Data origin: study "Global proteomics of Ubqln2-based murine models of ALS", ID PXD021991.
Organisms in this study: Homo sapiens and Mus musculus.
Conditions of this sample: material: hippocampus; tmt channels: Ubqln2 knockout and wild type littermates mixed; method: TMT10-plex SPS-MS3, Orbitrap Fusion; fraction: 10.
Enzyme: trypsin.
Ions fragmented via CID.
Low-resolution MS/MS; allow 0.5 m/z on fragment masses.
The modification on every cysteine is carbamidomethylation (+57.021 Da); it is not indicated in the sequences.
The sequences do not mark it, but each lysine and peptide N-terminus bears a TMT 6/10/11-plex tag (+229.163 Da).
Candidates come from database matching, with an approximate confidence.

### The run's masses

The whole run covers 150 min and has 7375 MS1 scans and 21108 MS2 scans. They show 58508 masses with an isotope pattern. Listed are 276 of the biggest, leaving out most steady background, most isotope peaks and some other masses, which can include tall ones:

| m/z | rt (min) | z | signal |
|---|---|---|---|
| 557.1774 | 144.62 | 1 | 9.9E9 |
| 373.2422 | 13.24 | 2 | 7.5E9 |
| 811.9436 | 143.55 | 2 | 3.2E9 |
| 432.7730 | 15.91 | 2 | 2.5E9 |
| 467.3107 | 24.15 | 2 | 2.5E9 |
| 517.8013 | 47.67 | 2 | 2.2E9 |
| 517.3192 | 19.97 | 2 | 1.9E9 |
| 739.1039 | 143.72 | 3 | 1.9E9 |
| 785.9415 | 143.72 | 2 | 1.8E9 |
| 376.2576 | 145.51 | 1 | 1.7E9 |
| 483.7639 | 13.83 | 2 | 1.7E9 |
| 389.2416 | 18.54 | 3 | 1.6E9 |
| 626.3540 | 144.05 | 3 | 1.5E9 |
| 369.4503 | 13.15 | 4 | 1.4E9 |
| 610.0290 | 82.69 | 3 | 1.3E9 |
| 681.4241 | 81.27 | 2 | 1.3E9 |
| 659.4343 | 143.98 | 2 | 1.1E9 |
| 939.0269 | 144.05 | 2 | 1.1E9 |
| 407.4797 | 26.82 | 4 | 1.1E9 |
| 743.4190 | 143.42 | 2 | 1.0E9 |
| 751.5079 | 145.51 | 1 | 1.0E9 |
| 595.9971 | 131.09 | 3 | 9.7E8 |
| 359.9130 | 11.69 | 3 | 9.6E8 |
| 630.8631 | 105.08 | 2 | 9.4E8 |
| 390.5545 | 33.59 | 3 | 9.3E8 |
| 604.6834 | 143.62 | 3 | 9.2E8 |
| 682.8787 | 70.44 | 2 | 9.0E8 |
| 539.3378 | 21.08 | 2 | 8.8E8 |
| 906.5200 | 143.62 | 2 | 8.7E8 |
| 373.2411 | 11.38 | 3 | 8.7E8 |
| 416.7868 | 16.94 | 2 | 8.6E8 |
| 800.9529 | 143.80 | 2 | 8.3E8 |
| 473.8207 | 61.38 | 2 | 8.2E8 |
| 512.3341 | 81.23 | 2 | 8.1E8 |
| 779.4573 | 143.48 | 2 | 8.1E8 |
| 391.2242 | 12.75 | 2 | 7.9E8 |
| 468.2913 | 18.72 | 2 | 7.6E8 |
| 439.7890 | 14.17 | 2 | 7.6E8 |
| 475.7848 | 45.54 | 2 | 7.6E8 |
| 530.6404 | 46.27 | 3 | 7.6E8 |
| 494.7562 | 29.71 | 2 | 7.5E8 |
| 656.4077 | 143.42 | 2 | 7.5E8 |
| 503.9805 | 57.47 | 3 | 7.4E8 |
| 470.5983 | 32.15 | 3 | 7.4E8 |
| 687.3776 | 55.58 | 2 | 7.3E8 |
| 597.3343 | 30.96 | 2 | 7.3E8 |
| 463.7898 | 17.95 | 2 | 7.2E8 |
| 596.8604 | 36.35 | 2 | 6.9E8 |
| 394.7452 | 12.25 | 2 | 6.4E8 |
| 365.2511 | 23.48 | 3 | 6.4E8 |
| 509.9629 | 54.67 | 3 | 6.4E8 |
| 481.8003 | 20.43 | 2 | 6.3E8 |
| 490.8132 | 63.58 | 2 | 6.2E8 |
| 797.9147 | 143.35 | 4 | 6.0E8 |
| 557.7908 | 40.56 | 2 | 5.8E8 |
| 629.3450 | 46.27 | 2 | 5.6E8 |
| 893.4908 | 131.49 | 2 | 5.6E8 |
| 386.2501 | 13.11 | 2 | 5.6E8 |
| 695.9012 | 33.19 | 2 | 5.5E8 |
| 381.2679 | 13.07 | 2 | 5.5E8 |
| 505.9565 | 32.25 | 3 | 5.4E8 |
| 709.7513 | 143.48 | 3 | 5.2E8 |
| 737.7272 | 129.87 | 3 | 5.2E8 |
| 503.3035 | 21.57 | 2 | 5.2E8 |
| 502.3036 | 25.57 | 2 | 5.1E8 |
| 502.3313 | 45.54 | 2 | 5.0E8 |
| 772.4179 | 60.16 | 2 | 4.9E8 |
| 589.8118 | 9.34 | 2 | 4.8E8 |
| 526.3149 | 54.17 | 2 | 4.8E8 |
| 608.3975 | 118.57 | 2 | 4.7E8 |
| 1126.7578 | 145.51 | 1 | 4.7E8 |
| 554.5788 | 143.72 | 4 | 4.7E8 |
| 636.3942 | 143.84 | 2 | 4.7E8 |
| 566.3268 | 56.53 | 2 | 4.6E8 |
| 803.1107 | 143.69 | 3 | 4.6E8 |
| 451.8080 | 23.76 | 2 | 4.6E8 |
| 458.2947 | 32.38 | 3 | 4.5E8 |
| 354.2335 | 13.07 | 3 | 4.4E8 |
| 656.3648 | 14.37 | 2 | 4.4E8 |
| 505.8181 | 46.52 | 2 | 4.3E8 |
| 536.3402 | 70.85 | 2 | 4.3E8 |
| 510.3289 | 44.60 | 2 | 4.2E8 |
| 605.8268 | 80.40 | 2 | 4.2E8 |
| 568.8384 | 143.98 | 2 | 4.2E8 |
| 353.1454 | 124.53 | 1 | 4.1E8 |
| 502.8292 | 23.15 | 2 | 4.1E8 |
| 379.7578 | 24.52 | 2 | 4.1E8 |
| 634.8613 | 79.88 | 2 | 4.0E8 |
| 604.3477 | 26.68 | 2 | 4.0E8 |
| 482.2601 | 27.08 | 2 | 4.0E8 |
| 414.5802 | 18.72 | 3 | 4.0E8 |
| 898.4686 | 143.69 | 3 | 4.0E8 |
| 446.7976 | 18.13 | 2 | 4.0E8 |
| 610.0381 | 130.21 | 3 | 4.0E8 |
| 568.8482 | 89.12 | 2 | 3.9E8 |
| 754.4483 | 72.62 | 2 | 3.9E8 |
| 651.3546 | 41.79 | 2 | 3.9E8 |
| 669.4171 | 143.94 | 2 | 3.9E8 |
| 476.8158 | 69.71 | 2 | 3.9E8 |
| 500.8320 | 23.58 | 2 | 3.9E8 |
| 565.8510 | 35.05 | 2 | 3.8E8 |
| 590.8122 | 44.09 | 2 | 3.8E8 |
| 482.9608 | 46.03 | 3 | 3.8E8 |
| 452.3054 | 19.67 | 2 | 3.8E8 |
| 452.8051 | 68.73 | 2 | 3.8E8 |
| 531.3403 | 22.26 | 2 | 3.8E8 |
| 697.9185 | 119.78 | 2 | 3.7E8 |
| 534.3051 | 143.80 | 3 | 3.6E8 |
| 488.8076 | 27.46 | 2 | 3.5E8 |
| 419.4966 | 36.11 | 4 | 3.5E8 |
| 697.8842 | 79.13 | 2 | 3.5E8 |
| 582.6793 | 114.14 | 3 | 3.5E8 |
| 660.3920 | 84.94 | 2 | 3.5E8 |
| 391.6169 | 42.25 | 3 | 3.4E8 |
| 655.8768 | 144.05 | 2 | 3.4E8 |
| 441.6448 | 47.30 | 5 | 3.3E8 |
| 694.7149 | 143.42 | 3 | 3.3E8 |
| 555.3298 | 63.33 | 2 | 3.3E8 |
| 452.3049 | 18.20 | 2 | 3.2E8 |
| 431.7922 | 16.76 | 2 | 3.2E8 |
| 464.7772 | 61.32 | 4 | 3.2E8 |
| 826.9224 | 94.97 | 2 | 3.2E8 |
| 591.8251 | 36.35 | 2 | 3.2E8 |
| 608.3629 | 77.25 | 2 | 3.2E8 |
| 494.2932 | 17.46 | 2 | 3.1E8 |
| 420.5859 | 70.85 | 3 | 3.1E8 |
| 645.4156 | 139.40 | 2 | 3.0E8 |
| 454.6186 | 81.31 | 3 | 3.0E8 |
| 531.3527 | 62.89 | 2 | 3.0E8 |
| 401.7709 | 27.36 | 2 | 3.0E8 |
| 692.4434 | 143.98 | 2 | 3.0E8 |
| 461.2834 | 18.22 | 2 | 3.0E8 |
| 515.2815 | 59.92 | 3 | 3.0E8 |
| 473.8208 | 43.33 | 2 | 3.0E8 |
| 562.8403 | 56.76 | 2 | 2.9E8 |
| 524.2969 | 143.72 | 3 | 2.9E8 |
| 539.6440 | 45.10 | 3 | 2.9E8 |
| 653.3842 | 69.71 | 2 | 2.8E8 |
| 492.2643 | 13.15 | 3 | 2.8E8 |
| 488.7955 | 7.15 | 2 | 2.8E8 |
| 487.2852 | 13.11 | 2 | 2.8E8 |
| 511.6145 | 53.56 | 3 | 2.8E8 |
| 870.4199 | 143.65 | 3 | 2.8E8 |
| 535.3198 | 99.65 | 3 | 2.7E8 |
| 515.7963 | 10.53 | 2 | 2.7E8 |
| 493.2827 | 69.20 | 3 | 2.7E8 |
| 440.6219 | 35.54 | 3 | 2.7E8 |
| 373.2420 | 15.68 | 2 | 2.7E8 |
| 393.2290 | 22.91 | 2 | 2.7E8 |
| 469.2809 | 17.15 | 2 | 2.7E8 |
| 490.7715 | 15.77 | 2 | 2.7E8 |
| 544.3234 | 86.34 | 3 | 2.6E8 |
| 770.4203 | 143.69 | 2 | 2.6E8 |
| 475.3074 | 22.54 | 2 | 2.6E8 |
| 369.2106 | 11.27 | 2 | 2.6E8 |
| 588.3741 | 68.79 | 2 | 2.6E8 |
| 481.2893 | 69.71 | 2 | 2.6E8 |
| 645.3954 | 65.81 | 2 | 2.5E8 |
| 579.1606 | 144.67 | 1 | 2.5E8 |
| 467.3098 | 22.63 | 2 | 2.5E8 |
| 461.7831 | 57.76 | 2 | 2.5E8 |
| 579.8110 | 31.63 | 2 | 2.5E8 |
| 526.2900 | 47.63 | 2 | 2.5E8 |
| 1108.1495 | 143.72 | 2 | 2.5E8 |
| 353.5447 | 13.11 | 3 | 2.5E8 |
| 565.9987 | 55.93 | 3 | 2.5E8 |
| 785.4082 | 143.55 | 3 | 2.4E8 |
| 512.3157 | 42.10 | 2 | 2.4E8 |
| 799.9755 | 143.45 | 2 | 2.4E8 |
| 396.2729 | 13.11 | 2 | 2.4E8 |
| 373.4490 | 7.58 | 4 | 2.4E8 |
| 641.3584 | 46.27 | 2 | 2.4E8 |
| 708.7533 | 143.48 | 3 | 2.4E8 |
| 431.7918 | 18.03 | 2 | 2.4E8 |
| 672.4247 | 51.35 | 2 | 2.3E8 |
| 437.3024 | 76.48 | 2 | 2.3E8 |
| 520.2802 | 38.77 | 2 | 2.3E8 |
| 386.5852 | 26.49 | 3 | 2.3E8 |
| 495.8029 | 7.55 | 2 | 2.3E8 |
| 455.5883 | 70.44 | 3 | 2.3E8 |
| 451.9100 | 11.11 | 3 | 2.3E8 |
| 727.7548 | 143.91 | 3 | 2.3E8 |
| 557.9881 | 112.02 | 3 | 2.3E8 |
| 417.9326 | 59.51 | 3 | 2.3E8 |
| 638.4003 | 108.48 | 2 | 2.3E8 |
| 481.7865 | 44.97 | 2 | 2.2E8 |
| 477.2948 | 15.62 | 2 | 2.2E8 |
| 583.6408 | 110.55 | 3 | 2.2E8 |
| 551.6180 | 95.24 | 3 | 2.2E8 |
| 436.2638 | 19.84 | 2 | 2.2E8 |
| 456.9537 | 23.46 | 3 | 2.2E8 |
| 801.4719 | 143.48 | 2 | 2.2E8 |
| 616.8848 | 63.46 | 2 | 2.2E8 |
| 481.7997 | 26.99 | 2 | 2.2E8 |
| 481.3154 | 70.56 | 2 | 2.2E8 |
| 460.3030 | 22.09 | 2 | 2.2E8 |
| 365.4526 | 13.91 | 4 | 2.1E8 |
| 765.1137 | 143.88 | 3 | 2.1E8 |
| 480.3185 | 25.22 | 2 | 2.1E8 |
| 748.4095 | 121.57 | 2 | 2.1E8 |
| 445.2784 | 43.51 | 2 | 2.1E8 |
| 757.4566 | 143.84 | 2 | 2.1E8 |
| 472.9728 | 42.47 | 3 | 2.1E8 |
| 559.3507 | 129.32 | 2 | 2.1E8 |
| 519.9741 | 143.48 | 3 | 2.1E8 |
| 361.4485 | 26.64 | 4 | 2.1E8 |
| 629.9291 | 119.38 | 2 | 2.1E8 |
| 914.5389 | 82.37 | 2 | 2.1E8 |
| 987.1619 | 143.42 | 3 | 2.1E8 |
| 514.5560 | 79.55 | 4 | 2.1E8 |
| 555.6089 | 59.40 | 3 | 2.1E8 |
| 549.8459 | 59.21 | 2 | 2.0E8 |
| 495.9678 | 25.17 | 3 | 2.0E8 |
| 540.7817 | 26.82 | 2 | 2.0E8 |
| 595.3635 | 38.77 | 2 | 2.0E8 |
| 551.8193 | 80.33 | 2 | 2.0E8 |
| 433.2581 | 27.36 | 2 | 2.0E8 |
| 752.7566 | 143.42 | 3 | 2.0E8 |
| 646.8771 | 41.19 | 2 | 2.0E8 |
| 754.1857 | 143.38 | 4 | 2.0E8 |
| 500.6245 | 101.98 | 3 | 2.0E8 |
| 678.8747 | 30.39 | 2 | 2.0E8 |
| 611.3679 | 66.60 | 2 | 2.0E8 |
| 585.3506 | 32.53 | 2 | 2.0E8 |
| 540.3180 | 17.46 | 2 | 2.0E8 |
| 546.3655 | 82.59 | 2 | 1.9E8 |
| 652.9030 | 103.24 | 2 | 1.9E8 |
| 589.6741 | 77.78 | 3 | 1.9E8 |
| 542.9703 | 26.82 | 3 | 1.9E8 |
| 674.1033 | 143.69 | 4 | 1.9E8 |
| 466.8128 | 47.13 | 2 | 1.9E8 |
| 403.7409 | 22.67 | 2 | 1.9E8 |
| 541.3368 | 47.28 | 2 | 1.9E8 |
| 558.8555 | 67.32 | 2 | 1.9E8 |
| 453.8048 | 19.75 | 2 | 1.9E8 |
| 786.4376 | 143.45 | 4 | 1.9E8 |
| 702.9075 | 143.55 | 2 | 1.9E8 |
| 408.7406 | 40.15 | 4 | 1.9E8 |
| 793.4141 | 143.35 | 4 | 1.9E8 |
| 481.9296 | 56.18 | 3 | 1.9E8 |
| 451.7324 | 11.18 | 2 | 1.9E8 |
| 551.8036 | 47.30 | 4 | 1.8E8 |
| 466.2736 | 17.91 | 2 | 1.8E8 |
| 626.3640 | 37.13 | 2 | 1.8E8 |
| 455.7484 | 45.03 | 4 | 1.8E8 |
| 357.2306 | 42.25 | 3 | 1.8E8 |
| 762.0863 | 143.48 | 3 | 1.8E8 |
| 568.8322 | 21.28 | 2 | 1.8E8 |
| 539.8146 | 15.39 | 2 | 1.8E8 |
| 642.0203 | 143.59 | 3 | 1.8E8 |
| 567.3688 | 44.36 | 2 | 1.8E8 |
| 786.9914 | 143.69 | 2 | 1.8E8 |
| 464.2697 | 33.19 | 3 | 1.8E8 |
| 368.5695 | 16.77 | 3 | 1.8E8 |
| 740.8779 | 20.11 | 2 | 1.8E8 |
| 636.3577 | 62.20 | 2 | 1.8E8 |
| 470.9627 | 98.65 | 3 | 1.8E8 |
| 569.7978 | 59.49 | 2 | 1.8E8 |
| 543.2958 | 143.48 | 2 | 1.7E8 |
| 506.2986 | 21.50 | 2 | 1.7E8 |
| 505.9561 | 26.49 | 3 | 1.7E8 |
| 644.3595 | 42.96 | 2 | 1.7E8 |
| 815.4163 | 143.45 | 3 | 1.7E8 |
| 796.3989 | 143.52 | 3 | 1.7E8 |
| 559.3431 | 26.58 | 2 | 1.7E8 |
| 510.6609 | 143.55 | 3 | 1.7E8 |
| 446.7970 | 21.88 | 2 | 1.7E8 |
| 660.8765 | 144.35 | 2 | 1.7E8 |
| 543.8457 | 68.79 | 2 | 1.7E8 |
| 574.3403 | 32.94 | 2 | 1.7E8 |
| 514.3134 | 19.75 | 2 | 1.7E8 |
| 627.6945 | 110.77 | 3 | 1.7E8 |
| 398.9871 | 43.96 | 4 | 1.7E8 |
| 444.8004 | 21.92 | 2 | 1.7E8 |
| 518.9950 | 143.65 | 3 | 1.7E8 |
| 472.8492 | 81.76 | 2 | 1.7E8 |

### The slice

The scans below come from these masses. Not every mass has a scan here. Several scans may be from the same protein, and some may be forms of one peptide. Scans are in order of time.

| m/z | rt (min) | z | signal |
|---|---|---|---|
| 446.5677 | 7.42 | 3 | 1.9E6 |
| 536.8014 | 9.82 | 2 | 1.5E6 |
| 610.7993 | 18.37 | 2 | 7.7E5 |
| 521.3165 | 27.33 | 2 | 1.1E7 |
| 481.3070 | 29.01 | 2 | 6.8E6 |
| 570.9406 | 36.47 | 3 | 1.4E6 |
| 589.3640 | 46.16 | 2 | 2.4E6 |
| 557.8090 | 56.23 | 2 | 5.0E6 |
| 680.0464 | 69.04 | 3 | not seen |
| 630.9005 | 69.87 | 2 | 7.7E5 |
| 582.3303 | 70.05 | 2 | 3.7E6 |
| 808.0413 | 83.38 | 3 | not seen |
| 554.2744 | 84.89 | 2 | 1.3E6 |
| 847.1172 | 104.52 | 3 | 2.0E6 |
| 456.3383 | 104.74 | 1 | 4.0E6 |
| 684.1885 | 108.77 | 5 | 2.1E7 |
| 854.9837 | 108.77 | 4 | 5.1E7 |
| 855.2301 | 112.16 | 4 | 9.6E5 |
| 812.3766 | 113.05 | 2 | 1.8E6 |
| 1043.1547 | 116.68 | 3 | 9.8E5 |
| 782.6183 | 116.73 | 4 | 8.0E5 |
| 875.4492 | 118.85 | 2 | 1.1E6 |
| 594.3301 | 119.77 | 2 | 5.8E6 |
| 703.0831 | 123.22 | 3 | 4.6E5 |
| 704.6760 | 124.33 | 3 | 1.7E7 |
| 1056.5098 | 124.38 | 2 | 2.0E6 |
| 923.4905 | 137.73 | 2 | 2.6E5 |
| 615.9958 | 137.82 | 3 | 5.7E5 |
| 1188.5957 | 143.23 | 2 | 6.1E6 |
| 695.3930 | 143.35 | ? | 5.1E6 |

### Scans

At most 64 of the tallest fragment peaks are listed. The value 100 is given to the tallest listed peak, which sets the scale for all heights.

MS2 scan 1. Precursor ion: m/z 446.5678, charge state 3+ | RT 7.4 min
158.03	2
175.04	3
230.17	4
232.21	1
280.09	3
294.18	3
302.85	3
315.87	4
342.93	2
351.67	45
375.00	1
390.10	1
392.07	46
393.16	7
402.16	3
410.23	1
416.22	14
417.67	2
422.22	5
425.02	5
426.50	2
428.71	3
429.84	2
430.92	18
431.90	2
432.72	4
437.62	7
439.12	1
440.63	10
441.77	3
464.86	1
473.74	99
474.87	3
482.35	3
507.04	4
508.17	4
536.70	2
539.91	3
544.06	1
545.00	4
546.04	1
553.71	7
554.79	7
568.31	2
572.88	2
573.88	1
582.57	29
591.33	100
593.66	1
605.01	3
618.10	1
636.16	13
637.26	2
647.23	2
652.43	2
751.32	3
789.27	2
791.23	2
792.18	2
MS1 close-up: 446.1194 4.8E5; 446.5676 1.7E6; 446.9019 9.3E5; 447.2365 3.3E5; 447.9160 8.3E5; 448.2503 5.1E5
Peptide matches:
* KDEDCGR, very high, 99%
From: Cholesterol 24-hydroxylase (Cyp46a1, Q9WVK8)
Marked peaks: y1 (175.04); y3 (392.07); y4 (507.04); y5 (636.16); y6 (751.32); b2++ (351.67); b3++ (416.22); b4++ (473.74); b5++ (553.71); b6++ (582.57); y1-NH3 (158.03); p-H2O+++ (440.63); y3 M+1 (393.16); y5 M+1 (637.26)

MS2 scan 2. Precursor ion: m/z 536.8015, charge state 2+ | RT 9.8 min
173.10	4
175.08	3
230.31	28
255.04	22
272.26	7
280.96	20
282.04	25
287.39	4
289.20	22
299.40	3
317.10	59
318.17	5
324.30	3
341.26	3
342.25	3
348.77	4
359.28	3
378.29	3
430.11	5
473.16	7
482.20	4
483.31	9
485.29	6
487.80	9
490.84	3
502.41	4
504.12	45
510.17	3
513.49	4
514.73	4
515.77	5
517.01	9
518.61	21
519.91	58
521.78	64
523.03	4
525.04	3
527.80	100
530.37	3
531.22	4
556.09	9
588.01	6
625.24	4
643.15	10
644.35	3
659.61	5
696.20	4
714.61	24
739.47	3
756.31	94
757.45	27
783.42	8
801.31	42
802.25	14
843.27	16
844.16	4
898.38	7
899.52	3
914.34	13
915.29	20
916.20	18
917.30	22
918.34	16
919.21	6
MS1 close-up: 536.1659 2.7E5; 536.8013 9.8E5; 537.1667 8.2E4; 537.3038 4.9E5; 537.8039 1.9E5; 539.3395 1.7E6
Peptide matches:
* SPAASASPR, very high, 99%
From: Double C2-like domain-containing protein beta (Doc2b, P70169)
Marked peaks: y1 (175.08); y2 (272.26); y3 (359.28); y4 (430.11); y5 (517.01); y8 (756.31); b1 (317.10); b3 (485.29); b4 (556.09); b5 (643.15); b7 (801.31); b8 (898.38); y2-NH3 (255.04); b5-H2O (625.24); b6-H2O (696.20); b7-H2O (783.42); a1 (289.20); p-H2O++ (527.80); b5 M+1 (644.35); y8 M+1 (757.45); b7 M+1 (802.25); b8 M+1 (899.52)

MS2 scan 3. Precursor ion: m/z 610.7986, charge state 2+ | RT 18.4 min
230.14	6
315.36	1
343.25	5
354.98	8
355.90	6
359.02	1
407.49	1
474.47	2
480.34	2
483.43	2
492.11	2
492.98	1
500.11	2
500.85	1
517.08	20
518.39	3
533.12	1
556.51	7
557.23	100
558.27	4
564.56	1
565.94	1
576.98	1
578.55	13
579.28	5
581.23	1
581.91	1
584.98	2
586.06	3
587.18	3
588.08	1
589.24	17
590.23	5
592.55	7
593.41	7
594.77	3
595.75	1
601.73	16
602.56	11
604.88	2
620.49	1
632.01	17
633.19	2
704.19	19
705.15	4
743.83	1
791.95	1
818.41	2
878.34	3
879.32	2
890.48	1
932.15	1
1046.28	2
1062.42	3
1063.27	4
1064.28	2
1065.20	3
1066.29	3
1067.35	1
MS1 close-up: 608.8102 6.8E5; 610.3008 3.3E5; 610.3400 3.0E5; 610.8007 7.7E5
Peptide matches:
* IMDDNNNR, very high, 99%
From: Calcyphosin-like protein (Capsl, Q6P8Y1)
Marked peaks: y4 (517.08); y5 (632.01); y7 (878.34); b1 (343.25); b3 (589.24); b4 (704.19); b7 (1046.28); y4-NH3 (500.11); p-H2O++ (601.73); b3 M+1 (590.23); y5 M+1 (633.19); b4 M+1 (705.15); y7 M+1 (879.32)

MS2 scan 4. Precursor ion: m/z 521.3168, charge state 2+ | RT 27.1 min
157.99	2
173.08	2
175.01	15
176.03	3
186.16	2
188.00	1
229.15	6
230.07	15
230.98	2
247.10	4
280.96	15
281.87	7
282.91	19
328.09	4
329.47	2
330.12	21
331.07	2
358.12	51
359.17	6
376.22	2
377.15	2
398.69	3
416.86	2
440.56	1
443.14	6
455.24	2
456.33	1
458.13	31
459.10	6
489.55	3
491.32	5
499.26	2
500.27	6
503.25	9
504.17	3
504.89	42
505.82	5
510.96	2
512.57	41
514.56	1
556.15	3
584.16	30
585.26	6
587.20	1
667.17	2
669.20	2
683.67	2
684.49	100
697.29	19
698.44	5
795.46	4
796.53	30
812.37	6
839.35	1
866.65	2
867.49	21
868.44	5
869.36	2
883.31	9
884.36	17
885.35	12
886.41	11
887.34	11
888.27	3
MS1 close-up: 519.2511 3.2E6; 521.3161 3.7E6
Peptide matches:
* QPEIVAR, very high, 98%
From: Cholesterol 24-hydroxylase (Cyp46a1, Q9WVK8)
Marked peaks: y1 (175.01); y4 (458.13); y4++ (230.07); y6 (684.49); b1 (358.12); b3 (584.16); b4 (697.29); b5 (796.53); b6 (867.49); y1-NH3 (157.99); y2-NH3 (229.15); y3-NH3 (328.09); a1 (330.12); a3 (556.15); p-H2O++ (512.57); b1 M+1 (359.17); y4 M+1 (459.10); b3 M+1 (585.26); b4 M+1 (698.44); b6 M+1 (868.44)

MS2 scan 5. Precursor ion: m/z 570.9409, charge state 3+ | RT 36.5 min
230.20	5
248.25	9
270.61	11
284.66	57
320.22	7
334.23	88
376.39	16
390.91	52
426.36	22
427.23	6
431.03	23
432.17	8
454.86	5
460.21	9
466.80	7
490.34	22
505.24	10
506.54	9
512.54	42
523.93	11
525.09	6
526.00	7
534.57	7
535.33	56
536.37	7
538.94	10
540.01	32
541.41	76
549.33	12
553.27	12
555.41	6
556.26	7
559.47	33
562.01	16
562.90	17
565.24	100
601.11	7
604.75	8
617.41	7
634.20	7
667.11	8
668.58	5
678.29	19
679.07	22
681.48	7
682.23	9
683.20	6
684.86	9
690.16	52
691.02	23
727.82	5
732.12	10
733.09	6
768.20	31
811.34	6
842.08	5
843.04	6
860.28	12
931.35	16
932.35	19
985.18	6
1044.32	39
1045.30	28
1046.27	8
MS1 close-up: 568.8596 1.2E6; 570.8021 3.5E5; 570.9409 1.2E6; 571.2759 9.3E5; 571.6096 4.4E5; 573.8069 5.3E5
Peptide matches:
* SNHVLAQMDHGDSA, very high, 99%
From: RAS guanyl-releasing protein 1 (Rasgrp1, Q9Z1S3)
Marked peaks: y6 (601.11); y7 (732.12); y8 (860.28); y9 (931.35); y10 (1044.32); b3++ (284.66); b4 (667.11); b4++ (334.23); b5++ (390.91); b6++ (426.36); b7++ (490.34); b10++ (682.23); b12++ (768.20); b12+++ (512.54); b13++ (811.34); b13+++ (541.41); b2 or y8++ (431.03); p-H2O+++ (565.24); y7 M+1 (733.09); y10 M+1 (1045.30)

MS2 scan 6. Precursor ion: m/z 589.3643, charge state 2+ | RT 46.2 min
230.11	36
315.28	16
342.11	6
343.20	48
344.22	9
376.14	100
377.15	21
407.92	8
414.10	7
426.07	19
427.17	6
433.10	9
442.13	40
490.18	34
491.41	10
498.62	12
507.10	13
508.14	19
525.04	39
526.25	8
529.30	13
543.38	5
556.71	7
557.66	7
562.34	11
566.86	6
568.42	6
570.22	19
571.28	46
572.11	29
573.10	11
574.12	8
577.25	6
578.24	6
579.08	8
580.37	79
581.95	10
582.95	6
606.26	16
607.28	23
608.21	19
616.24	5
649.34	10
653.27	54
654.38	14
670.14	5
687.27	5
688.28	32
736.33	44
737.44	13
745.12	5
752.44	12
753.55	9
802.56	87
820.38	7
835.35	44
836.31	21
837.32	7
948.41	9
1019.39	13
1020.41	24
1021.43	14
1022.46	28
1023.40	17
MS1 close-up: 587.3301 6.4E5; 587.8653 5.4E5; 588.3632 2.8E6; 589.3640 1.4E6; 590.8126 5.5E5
Peptide matches:
* LVSSADK, very high, 99%
From: Transmembrane and coiled-coil domain protein 3 (Tmcc3, Q8R310)
Marked peaks: y1 (376.14); y3 (562.34); y4 (649.34); y5 (736.33); y6 (835.35); b1 (343.20); b2 (442.13); b3 (529.30); b4 (616.24); b5 (687.27); a1 (315.28); a2 (414.10); p-H2O++ (580.37); y1 M+1 (377.15); y5 M+1 (737.44); y6 M+1 (836.31)

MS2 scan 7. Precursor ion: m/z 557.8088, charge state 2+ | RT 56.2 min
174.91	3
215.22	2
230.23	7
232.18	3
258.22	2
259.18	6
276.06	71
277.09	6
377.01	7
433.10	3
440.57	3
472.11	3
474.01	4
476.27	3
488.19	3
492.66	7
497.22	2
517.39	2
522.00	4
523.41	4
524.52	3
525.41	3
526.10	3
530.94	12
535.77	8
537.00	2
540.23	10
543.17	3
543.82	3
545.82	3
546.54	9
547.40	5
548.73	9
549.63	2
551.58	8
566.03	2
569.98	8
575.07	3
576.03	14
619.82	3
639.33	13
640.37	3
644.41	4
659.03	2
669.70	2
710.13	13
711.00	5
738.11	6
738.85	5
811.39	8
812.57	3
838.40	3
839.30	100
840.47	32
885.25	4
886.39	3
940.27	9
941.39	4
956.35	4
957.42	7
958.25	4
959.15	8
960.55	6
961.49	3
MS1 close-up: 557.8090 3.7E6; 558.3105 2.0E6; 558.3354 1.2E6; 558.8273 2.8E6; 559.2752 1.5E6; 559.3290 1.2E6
Peptide matches:
* FYVAETR, high, 95%
From: Diacylglycerol kinase theta (Dgkq, Q6P5E8)
Marked peaks: y1 (174.91); y2 (276.06); b1 (377.01); b2 (540.23); b3 (639.33); b4 (710.13); b5 (839.30); b6 (940.27); p-H2O++ (548.73); b3 M+1 (640.37); b4 M+1 (711.00); b5 M+1 (840.47); b6 M+1 (941.39)

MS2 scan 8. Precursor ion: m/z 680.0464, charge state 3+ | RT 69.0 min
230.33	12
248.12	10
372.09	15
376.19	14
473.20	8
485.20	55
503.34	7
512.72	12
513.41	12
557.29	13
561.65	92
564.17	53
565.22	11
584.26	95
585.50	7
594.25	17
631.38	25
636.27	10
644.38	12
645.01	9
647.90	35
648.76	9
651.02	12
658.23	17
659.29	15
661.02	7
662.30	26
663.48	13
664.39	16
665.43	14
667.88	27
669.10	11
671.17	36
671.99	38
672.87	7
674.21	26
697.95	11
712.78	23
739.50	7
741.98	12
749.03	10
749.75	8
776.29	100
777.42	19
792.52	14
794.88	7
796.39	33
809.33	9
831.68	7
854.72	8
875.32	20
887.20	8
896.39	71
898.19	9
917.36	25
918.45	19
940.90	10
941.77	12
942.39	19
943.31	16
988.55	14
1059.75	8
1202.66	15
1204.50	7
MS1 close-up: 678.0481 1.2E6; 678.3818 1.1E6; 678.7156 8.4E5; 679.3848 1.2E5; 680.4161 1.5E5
Peptide matches: none found

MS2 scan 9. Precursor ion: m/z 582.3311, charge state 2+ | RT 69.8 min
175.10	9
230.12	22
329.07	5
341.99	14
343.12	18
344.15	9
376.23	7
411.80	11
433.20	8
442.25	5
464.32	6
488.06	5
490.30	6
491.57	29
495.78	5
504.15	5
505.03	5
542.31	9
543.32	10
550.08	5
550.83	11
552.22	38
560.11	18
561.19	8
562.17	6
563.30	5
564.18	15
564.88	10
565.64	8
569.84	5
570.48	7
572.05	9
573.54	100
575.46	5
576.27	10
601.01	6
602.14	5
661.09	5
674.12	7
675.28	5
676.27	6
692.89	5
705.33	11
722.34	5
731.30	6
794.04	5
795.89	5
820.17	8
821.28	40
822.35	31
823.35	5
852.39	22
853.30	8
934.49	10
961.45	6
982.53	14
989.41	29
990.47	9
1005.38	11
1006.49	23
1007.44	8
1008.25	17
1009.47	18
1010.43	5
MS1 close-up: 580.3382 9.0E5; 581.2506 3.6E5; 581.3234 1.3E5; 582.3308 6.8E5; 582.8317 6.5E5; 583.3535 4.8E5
Peptide matches:
* IFTNFHR, low, 50%
* LFTNFHR, low, 50%
From: Phosphatidylinositol transfer protein alpha isoform (Pitpna, P53810) (or a close relative)
Marked peaks under the best match: y1 (175.10); y6 (821.28); b1 (343.12); b2 (490.30); b4 (705.33); b5 (852.39); b6 (989.41); a6 (961.45); p-H2O++ (573.54); b5 M+1 (853.30); b6 M+1 (990.47)

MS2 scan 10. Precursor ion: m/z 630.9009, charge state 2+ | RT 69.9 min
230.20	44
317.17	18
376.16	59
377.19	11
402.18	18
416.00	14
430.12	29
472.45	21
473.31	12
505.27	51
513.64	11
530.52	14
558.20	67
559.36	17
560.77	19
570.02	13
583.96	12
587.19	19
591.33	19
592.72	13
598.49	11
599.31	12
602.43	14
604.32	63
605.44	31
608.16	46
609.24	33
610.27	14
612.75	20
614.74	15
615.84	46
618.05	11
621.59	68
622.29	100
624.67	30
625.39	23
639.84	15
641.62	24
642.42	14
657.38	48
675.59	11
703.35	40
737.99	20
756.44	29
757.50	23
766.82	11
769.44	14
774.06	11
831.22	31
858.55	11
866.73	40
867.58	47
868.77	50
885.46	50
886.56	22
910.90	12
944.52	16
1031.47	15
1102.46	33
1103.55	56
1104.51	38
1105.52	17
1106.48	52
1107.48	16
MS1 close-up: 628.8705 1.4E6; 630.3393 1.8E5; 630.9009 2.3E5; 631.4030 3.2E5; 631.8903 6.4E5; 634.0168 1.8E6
Peptide matches:
* SLQVLDK, low, 55%
From: NAD(P)H oxidase (H2O2-forming) (Duox2, A0A494BAW1), if the peptide is right
Marked peaks: y1 (376.16); y3 (604.32); y4 (703.35); y5 (831.22); y6 (944.52); b1 (317.17); b2 (430.12); b3 (558.20); b4 (657.38); b6 (885.46); a2 (402.18); p-H2O++ (621.59); y1 M+1 (377.19); b3 M+1 (559.36); y3 M+1 (605.44); b6 M+1 (886.56)

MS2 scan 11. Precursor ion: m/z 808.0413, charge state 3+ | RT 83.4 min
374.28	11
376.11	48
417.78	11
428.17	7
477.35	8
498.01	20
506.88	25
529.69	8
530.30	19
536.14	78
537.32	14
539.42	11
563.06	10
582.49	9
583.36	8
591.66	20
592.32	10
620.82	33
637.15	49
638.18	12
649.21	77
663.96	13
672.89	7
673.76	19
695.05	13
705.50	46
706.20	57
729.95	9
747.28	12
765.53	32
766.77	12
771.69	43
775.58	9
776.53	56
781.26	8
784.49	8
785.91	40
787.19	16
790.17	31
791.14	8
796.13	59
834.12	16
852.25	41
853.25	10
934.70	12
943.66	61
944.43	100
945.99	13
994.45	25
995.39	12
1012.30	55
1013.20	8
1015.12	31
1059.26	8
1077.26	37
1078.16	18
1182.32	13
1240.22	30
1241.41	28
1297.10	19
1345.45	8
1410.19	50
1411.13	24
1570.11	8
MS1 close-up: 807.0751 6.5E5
Peptide matches:
* DQDECSIYGICSQTCK, very high, 99%
From: Low-density lipoprotein receptor-related protein 1B (Lrp1b, Q9JI18)
Marked peaks: y1 (376.11); y2 (536.14); y3 (637.15); y5 (852.25); y6 (1012.30); y7++ (563.06); y8 (1182.32); y8++ (591.66); y9 (1345.45); y9++ (673.76); y10++ (729.95); b7 (1077.26); b8 (1240.22); b8++ (620.82); b9++ (649.21); b10++ (706.20); b11++ (785.91); b14++ (943.66); y4-H2O (747.28); b7-H2O (1059.26); b14-H2O++ (934.70); y2 M+1 (537.32); y3 M+1 (638.18); y6 M+1 (1013.20); b7 M+1 (1078.16); b8 M+1 (1241.41)

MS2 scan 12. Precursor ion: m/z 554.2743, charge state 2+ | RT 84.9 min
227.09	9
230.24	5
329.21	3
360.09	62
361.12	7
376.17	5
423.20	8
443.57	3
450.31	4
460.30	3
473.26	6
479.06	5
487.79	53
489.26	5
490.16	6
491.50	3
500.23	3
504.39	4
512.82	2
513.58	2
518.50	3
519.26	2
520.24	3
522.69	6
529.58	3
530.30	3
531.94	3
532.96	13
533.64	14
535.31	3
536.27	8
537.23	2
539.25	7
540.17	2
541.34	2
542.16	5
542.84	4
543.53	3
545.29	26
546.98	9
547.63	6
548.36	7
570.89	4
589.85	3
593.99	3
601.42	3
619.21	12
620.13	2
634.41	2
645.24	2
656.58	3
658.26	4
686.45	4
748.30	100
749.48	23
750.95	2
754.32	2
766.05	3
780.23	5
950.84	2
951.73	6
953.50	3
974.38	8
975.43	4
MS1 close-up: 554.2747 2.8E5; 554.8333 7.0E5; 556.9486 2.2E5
Peptide matches: not identified

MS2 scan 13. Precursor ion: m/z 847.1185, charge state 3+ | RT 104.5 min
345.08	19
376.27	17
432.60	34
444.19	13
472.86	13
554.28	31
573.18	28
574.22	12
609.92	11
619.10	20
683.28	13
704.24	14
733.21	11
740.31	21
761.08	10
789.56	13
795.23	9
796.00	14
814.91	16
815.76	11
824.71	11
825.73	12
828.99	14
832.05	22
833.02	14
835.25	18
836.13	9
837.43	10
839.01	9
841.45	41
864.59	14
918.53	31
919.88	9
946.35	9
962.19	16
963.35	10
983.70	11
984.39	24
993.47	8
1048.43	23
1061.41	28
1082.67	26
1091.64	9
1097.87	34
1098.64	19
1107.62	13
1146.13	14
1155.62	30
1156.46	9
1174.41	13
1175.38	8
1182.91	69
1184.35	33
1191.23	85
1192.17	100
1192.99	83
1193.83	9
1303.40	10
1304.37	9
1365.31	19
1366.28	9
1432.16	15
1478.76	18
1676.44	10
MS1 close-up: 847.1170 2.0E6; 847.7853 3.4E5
Peptide matches:
* DVEMGNSVIEENEMKK, very high, 99%
From: Excitatory amino acid transporter 1 (Slc1a3, P56564)
Marked peaks: y1 (376.27); y3 (864.59); y3++ (432.60); y4 (993.47); y5 (1107.62); y5++ (554.28); y7++ (683.28); y8 (1478.76); y8++ (740.31); y9++ (789.56); y12++ (918.53); y13++ (984.39); y14++ (1048.43); y15++ (1097.87); b1 (345.08); b2 (444.19); b3 (573.18); b4 (704.24); b8 (1061.41); b9 (1174.41); b10 (1303.40); b15++ (1082.67); b3 M+1 (574.22); b9 M+1 (1175.38); b10 M+1 (1304.37)

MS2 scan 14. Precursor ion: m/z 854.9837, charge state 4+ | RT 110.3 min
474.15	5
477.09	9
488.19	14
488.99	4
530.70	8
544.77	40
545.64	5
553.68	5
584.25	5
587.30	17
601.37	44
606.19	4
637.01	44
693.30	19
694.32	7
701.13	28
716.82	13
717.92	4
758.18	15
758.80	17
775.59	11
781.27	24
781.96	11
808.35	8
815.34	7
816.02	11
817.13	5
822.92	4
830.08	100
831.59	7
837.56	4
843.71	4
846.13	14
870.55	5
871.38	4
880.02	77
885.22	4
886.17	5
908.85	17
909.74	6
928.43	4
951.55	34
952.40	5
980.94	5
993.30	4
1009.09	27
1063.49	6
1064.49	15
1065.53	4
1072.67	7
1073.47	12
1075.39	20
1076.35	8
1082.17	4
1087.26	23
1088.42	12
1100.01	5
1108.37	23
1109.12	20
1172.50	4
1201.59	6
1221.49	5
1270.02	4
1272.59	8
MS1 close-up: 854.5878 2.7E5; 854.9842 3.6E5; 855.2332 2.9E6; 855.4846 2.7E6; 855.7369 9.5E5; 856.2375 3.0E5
Peptide matches:
* KPYQLIAQDNEPEKPVADSETK, very high, 99%
From: Excitatory amino acid transporter 1 (Slc1a3, P56564)
Marked peaks: y2 (477.09); y3 (606.19); y4 (693.30); y5 (808.35); y8 (1075.39); y9++ (716.82); y11++ (830.08); y13++ (951.55); y14++ (1009.09); y15++ (1073.47); y16++ (1108.37); y18++ (1221.49); b1 (587.30); b4++ (488.19); b5++ (544.77); b6 (1201.59); b6++ (601.37); b7 (1272.59); b7++ (637.01); b8++ (701.13); b9++ (758.80); b11++ (880.02); b12++ (928.43); b18+++ (908.85); y4 M+1 (694.32); y8 M+1 (1076.35)

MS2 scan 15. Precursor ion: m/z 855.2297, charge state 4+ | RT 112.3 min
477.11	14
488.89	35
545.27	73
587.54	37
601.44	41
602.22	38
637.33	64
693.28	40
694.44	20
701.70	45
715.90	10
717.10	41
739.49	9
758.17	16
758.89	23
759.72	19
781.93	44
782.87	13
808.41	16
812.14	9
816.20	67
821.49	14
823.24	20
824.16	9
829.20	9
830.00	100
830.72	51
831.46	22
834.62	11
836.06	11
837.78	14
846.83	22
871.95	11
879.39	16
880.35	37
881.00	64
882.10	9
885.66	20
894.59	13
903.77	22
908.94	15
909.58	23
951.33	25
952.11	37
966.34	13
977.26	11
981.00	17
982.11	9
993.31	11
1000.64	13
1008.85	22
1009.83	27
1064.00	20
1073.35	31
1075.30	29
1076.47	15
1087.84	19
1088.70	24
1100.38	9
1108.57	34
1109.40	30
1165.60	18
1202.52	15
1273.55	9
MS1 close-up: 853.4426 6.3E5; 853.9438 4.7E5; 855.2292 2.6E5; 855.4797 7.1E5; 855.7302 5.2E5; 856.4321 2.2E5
Compared with scan 14, the neutral mass is about 0.98 Da heavier. Recurring here: scan 14's y4, y5, y8, y9++, y11++, y13++, y15++ and y16++.
Peptide matches:
* KPYQ[+0.9840]LIAQDNEPEKPVADSETK, high, 90%
From: Excitatory amino acid transporter 1 (Slc1a3, P56564)
Marked peaks: y2 (477.11); y4 (693.28); y5 (808.41); y6 (879.39); y8 (1075.30); y9++ (717.10); y11++ (830.00); y12++ (894.59); y13++ (951.33); y15++ (1073.35); y15+++ (715.90); y16++ (1108.57); y16+++ (739.49); b1 (587.54); b4++ (488.89); b5++ (545.27); b6 (1202.52); b7 (1273.55); b7++ (637.33); b8++ (701.70); b9++ (758.89); b10++ (816.20); b11++ (880.35); b13++ (993.31); y4 M+1 (694.44); y8 M+1 (1076.47)

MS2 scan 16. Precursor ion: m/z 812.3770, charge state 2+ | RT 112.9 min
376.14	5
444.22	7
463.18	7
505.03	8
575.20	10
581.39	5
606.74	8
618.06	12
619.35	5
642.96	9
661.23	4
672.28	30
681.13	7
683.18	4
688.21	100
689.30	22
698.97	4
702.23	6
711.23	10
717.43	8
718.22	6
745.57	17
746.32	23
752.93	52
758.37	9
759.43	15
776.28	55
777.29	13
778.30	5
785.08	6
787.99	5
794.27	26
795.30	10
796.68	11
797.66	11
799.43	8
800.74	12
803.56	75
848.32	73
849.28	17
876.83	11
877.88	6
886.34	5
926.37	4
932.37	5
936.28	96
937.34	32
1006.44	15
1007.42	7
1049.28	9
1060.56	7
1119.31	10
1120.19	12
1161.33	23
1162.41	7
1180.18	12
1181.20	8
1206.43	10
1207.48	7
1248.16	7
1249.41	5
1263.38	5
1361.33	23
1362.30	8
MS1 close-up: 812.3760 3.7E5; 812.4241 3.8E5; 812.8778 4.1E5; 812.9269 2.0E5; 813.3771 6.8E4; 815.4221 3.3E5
Peptide matches:
* DVMICPDTSLED, very high, 99%
From: Parkinson disease protein 7 homolog (Park7, Q99LX0)
Marked peaks: y3 (376.14); y4 (463.18); y7 (776.28); y8 (936.28); y9 (1049.28); y10 (1180.18); b2 (444.22); b3 (575.20); b4 (688.21); b5 (848.32); b7 (1060.56); b8 (1161.33); b10 (1361.33); y6-H2O (661.23); p-H2O++ (803.56); b4 M+1 (689.30); y7 M+1 (777.29); b5 M+1 (849.28); y8 M+1 (937.34); y10 M+1 (1181.20); b10 M+1 (1362.30)

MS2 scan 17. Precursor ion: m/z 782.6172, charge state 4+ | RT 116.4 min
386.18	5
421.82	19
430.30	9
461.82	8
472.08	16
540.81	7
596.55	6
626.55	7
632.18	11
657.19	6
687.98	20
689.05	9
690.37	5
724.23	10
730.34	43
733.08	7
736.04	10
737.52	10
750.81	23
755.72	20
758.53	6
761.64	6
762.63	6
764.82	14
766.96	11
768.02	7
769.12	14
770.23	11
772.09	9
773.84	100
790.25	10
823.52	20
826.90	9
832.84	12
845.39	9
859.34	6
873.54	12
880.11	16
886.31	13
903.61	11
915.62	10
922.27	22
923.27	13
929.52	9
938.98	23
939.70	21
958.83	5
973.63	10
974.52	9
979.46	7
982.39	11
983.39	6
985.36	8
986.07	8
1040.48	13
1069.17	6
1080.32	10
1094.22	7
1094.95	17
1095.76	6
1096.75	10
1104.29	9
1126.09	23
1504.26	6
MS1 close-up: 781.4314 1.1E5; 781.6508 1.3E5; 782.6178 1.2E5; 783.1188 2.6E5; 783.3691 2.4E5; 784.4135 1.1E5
Peptide matches:
* YSDVEVPASVTGHSFASDGDSGTCSPLR, high, 90%
From: Alpha-adducin (Add1, Q9QYC0)
Marked peaks: y4 (472.08); y5 (632.18); y6 (733.08); y7 (790.25); y22+++ (736.04); y23+++ (769.12); b6 (922.27); b15++ (903.61); b16++ (938.98); b17++ (982.39); b18++ (1040.48); b20++ (1126.09); y8-H2O (859.34); b17-H2O++ (973.63); y22-H2O+++ or y22-NH3+++ (730.34); b6 M+1 (923.27)

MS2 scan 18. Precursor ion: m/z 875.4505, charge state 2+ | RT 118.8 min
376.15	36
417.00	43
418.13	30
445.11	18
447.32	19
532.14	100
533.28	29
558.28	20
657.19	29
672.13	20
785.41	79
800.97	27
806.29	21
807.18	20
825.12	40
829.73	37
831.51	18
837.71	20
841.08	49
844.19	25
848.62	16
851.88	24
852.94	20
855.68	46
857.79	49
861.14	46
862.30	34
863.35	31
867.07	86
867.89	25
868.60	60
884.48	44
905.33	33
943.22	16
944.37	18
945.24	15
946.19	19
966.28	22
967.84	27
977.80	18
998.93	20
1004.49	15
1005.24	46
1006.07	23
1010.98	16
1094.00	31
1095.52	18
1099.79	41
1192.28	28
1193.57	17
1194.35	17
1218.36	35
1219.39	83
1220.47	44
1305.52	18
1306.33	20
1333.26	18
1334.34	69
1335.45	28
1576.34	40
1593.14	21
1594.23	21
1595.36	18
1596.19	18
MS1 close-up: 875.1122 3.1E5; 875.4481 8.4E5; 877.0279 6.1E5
Peptide matches: none found

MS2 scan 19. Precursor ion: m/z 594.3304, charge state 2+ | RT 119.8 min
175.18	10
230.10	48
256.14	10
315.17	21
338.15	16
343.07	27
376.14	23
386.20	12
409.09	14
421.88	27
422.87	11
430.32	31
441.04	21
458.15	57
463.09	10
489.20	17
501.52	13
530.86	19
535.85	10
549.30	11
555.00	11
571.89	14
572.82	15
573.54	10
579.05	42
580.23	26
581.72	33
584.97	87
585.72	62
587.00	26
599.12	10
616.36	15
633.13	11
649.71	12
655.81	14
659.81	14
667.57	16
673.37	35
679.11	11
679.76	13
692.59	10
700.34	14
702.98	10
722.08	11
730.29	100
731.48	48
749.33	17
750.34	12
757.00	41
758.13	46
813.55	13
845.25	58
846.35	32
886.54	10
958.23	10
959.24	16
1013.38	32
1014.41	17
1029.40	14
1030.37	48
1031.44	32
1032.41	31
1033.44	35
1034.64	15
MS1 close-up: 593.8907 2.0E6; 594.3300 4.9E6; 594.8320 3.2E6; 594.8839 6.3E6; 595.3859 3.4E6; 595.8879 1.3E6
Peptide matches:
* ISWNPWR, high, 90%
From: Proline-rich transmembrane protein 3 (Prrt3, Q6PE13)
Marked peaks: y3 (458.15); y5 (758.13); y6 (845.25); b1 (343.07); b3 (616.36); b4 (730.29); b6 (1013.38); y3-NH3 (441.04); a1 (315.17); p-H2O++ (584.97); b4 M+1 (731.48); y6 M+1 (846.35); b6 M+1 (1014.41)

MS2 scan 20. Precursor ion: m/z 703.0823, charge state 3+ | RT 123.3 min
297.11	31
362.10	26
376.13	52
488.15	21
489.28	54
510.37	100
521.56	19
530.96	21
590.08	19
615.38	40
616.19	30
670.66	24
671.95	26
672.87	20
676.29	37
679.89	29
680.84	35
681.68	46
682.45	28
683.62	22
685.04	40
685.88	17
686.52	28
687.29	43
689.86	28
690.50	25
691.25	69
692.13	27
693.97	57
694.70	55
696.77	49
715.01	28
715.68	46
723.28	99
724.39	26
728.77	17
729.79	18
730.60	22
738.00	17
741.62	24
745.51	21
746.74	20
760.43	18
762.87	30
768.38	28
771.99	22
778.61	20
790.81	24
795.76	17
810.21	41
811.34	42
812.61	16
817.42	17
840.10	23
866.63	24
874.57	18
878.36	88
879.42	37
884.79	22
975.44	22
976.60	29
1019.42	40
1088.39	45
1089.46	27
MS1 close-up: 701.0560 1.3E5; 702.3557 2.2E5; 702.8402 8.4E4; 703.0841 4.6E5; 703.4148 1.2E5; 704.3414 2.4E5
Peptide matches:
* EVSAVYPLPAQPHLK, very high, 99%
From: Probable inactive tRNA-specific adenosine deaminase-like protein 3 (Adat3, Q6PAT0)
Marked peaks: y1 (376.13); y2 (489.28); y4 (723.28); y4++ (362.10); y7 (1019.42); y7++ (510.37); y9++ (615.38); y10++ (696.77); b6 (878.36); b7 (975.44); b7++ (488.15); b8 (1088.39); b12++ (741.62); b13++ (810.21); y4 M+1 (724.39); b6 M+1 (879.42); b8 M+1 (1089.46)

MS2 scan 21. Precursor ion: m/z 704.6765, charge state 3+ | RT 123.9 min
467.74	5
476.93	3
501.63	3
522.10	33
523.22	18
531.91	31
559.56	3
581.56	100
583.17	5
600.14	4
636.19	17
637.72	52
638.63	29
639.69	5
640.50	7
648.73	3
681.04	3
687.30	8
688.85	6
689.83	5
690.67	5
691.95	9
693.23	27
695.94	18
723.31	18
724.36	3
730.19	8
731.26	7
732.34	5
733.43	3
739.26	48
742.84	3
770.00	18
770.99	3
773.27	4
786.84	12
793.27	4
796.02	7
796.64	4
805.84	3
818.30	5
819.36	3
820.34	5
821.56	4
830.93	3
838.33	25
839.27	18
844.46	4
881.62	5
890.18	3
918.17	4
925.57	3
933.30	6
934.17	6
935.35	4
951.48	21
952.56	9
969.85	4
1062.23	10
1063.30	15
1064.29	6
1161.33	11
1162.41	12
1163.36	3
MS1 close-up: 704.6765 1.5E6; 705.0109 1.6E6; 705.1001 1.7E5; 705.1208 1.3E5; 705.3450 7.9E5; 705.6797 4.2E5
Peptide matches:
* IQEMSDEVLDSNPYSR, very high, 99%
From: Ubiquitin-like modifier-activating enzyme 5 (Uba5, Q8VE47)
Marked peaks: y4 (522.10); y5 (636.19); y6 (723.31); y7 (838.33); y8 (951.48); b3 (600.14); b5 (818.30); b7 (1062.23); b7++ (531.91); b8 (1161.33); b8++ (581.56); b9++ (637.72); b11++ (739.26); y10-NH3 (1162.41); b12-H2O++ (786.84); y6 M+1 (724.36); b5 M+1 (819.36); y8 M+1 (952.56); y10-NH3 M+1 (1163.36)

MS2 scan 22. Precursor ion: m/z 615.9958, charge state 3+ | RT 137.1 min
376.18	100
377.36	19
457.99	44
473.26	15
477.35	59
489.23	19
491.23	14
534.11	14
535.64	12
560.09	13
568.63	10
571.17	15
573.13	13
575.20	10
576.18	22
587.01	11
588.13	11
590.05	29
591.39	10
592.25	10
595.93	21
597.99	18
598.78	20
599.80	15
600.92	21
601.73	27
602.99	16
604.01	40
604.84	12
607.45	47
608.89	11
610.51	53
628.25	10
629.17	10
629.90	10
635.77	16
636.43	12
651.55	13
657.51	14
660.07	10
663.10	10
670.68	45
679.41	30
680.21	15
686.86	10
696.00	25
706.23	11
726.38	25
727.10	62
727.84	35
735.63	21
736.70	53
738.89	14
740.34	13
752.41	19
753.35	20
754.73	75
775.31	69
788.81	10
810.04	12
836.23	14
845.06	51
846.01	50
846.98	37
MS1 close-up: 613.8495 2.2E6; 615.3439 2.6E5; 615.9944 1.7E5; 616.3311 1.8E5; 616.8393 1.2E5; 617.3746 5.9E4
Peptide matches:
* YLPEDFM[+15.9949]ESLK, very high, 99%
From: Protein-tyrosine kinase 2-beta (Ptk2b, Q9QVP9)
Marked peaks: y1 (376.18); y2 (489.23); y3 (576.18); y9++ (670.68); y10++ (727.84); b7++ (571.17); b8++ (635.77); b9++ (679.41); a3 (575.20); y1 M+1 (377.36)

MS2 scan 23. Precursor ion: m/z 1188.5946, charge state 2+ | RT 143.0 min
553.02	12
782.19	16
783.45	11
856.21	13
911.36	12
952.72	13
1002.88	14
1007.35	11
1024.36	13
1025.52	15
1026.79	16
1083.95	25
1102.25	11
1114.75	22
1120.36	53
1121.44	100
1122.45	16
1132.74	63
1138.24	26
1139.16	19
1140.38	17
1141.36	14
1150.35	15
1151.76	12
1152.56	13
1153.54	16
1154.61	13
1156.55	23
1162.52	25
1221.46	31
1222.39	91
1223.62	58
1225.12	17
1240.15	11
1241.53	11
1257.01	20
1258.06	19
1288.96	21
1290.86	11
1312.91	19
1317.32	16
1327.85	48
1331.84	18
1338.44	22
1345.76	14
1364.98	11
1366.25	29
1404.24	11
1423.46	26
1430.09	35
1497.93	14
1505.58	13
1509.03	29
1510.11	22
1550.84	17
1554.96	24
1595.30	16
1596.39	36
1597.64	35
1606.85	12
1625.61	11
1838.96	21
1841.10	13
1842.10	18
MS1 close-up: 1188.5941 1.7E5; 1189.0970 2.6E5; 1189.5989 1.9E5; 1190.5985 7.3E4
Peptide matches: unassigned

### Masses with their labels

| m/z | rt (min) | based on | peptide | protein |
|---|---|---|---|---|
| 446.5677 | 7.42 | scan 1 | KDEDCGR | Cyp46a1 |
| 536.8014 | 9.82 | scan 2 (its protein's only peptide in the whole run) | SPAASASPR | Doc2b (rests on one peptide) |
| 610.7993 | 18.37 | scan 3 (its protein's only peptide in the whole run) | IMDDNNNR | Capsl (rests on one peptide) |
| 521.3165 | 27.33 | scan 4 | QPEIVAR | Cyp46a1 |
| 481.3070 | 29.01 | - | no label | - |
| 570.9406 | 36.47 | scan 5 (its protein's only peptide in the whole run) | SNHVLAQMDHGDSA | Rasgrp1 (rests on one peptide) |
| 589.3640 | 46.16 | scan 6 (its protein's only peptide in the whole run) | LVSSADK | Tmcc3 (rests on one peptide) |
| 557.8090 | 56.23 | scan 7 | FYVAETR | Dgkq |
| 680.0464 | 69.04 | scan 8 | no label | - |
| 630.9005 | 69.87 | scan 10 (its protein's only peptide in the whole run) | SLQVLDK (uncertain) | Duox2, if the peptide is right (rests on one peptide) |
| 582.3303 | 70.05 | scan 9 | IFTNFHR (I or L uncertain) | Pitpna (or a close relative) |
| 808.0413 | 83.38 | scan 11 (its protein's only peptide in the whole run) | DQDECSIYGICSQTCK | Lrp1b (rests on one peptide) |
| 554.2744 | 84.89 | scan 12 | no label | - |
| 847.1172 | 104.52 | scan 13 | DVEMGNSVIEENEMKK | Slc1a3 |
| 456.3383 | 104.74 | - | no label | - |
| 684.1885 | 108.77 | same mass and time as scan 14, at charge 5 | KPYQLIAQDNEPEKPVADSETK | Slc1a3 |
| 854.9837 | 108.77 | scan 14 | KPYQLIAQDNEPEKPVADSETK | Slc1a3 |
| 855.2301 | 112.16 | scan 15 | KPYQ[+0.9840]LIAQDNEPEKPVADSETK | Slc1a3 |
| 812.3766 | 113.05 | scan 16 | DVMICPDTSLED | Park7 |
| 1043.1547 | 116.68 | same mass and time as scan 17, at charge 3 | YSDVEVPASVTGHSFASDGDSGTCSPLR | Add1 |
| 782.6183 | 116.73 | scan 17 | YSDVEVPASVTGHSFASDGDSGTCSPLR | Add1 |
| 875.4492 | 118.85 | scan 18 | no label | - |
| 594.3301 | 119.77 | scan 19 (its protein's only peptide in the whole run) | ISWNPWR | Prrt3 (rests on one peptide) |
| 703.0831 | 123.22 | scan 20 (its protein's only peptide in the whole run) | EVSAVYPLPAQPHLK | Adat3 (rests on one peptide) |
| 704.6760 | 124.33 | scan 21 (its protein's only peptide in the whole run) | IQEMSDEVLDSNPYSR | Uba5 (rests on one peptide) |
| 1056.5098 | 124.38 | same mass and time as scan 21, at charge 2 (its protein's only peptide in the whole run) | IQEMSDEVLDSNPYSR | Uba5 (rests on one peptide) |
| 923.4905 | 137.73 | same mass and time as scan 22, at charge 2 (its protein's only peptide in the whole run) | YLPEDFM[+15.9949]ESLK | Ptk2b (rests on one peptide) |
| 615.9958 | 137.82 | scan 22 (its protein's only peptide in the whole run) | YLPEDFM[+15.9949]ESLK | Ptk2b (rests on one peptide) |
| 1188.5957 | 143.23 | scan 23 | no label | - |
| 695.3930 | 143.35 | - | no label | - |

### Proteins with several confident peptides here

- Scans 1 and 4: 2 peptides of Cholesterol 24-hydroxylase (Cyp46a1, Q9WVK8). These scans cover residues 52-58 and 321-327 of its 500 residues.
- Scans 13, 14 and 15: 2 peptides of Excitatory amino acid transporter 1 (Slc1a3, P56564). These scans cover residues 506-542 of its 543 residues.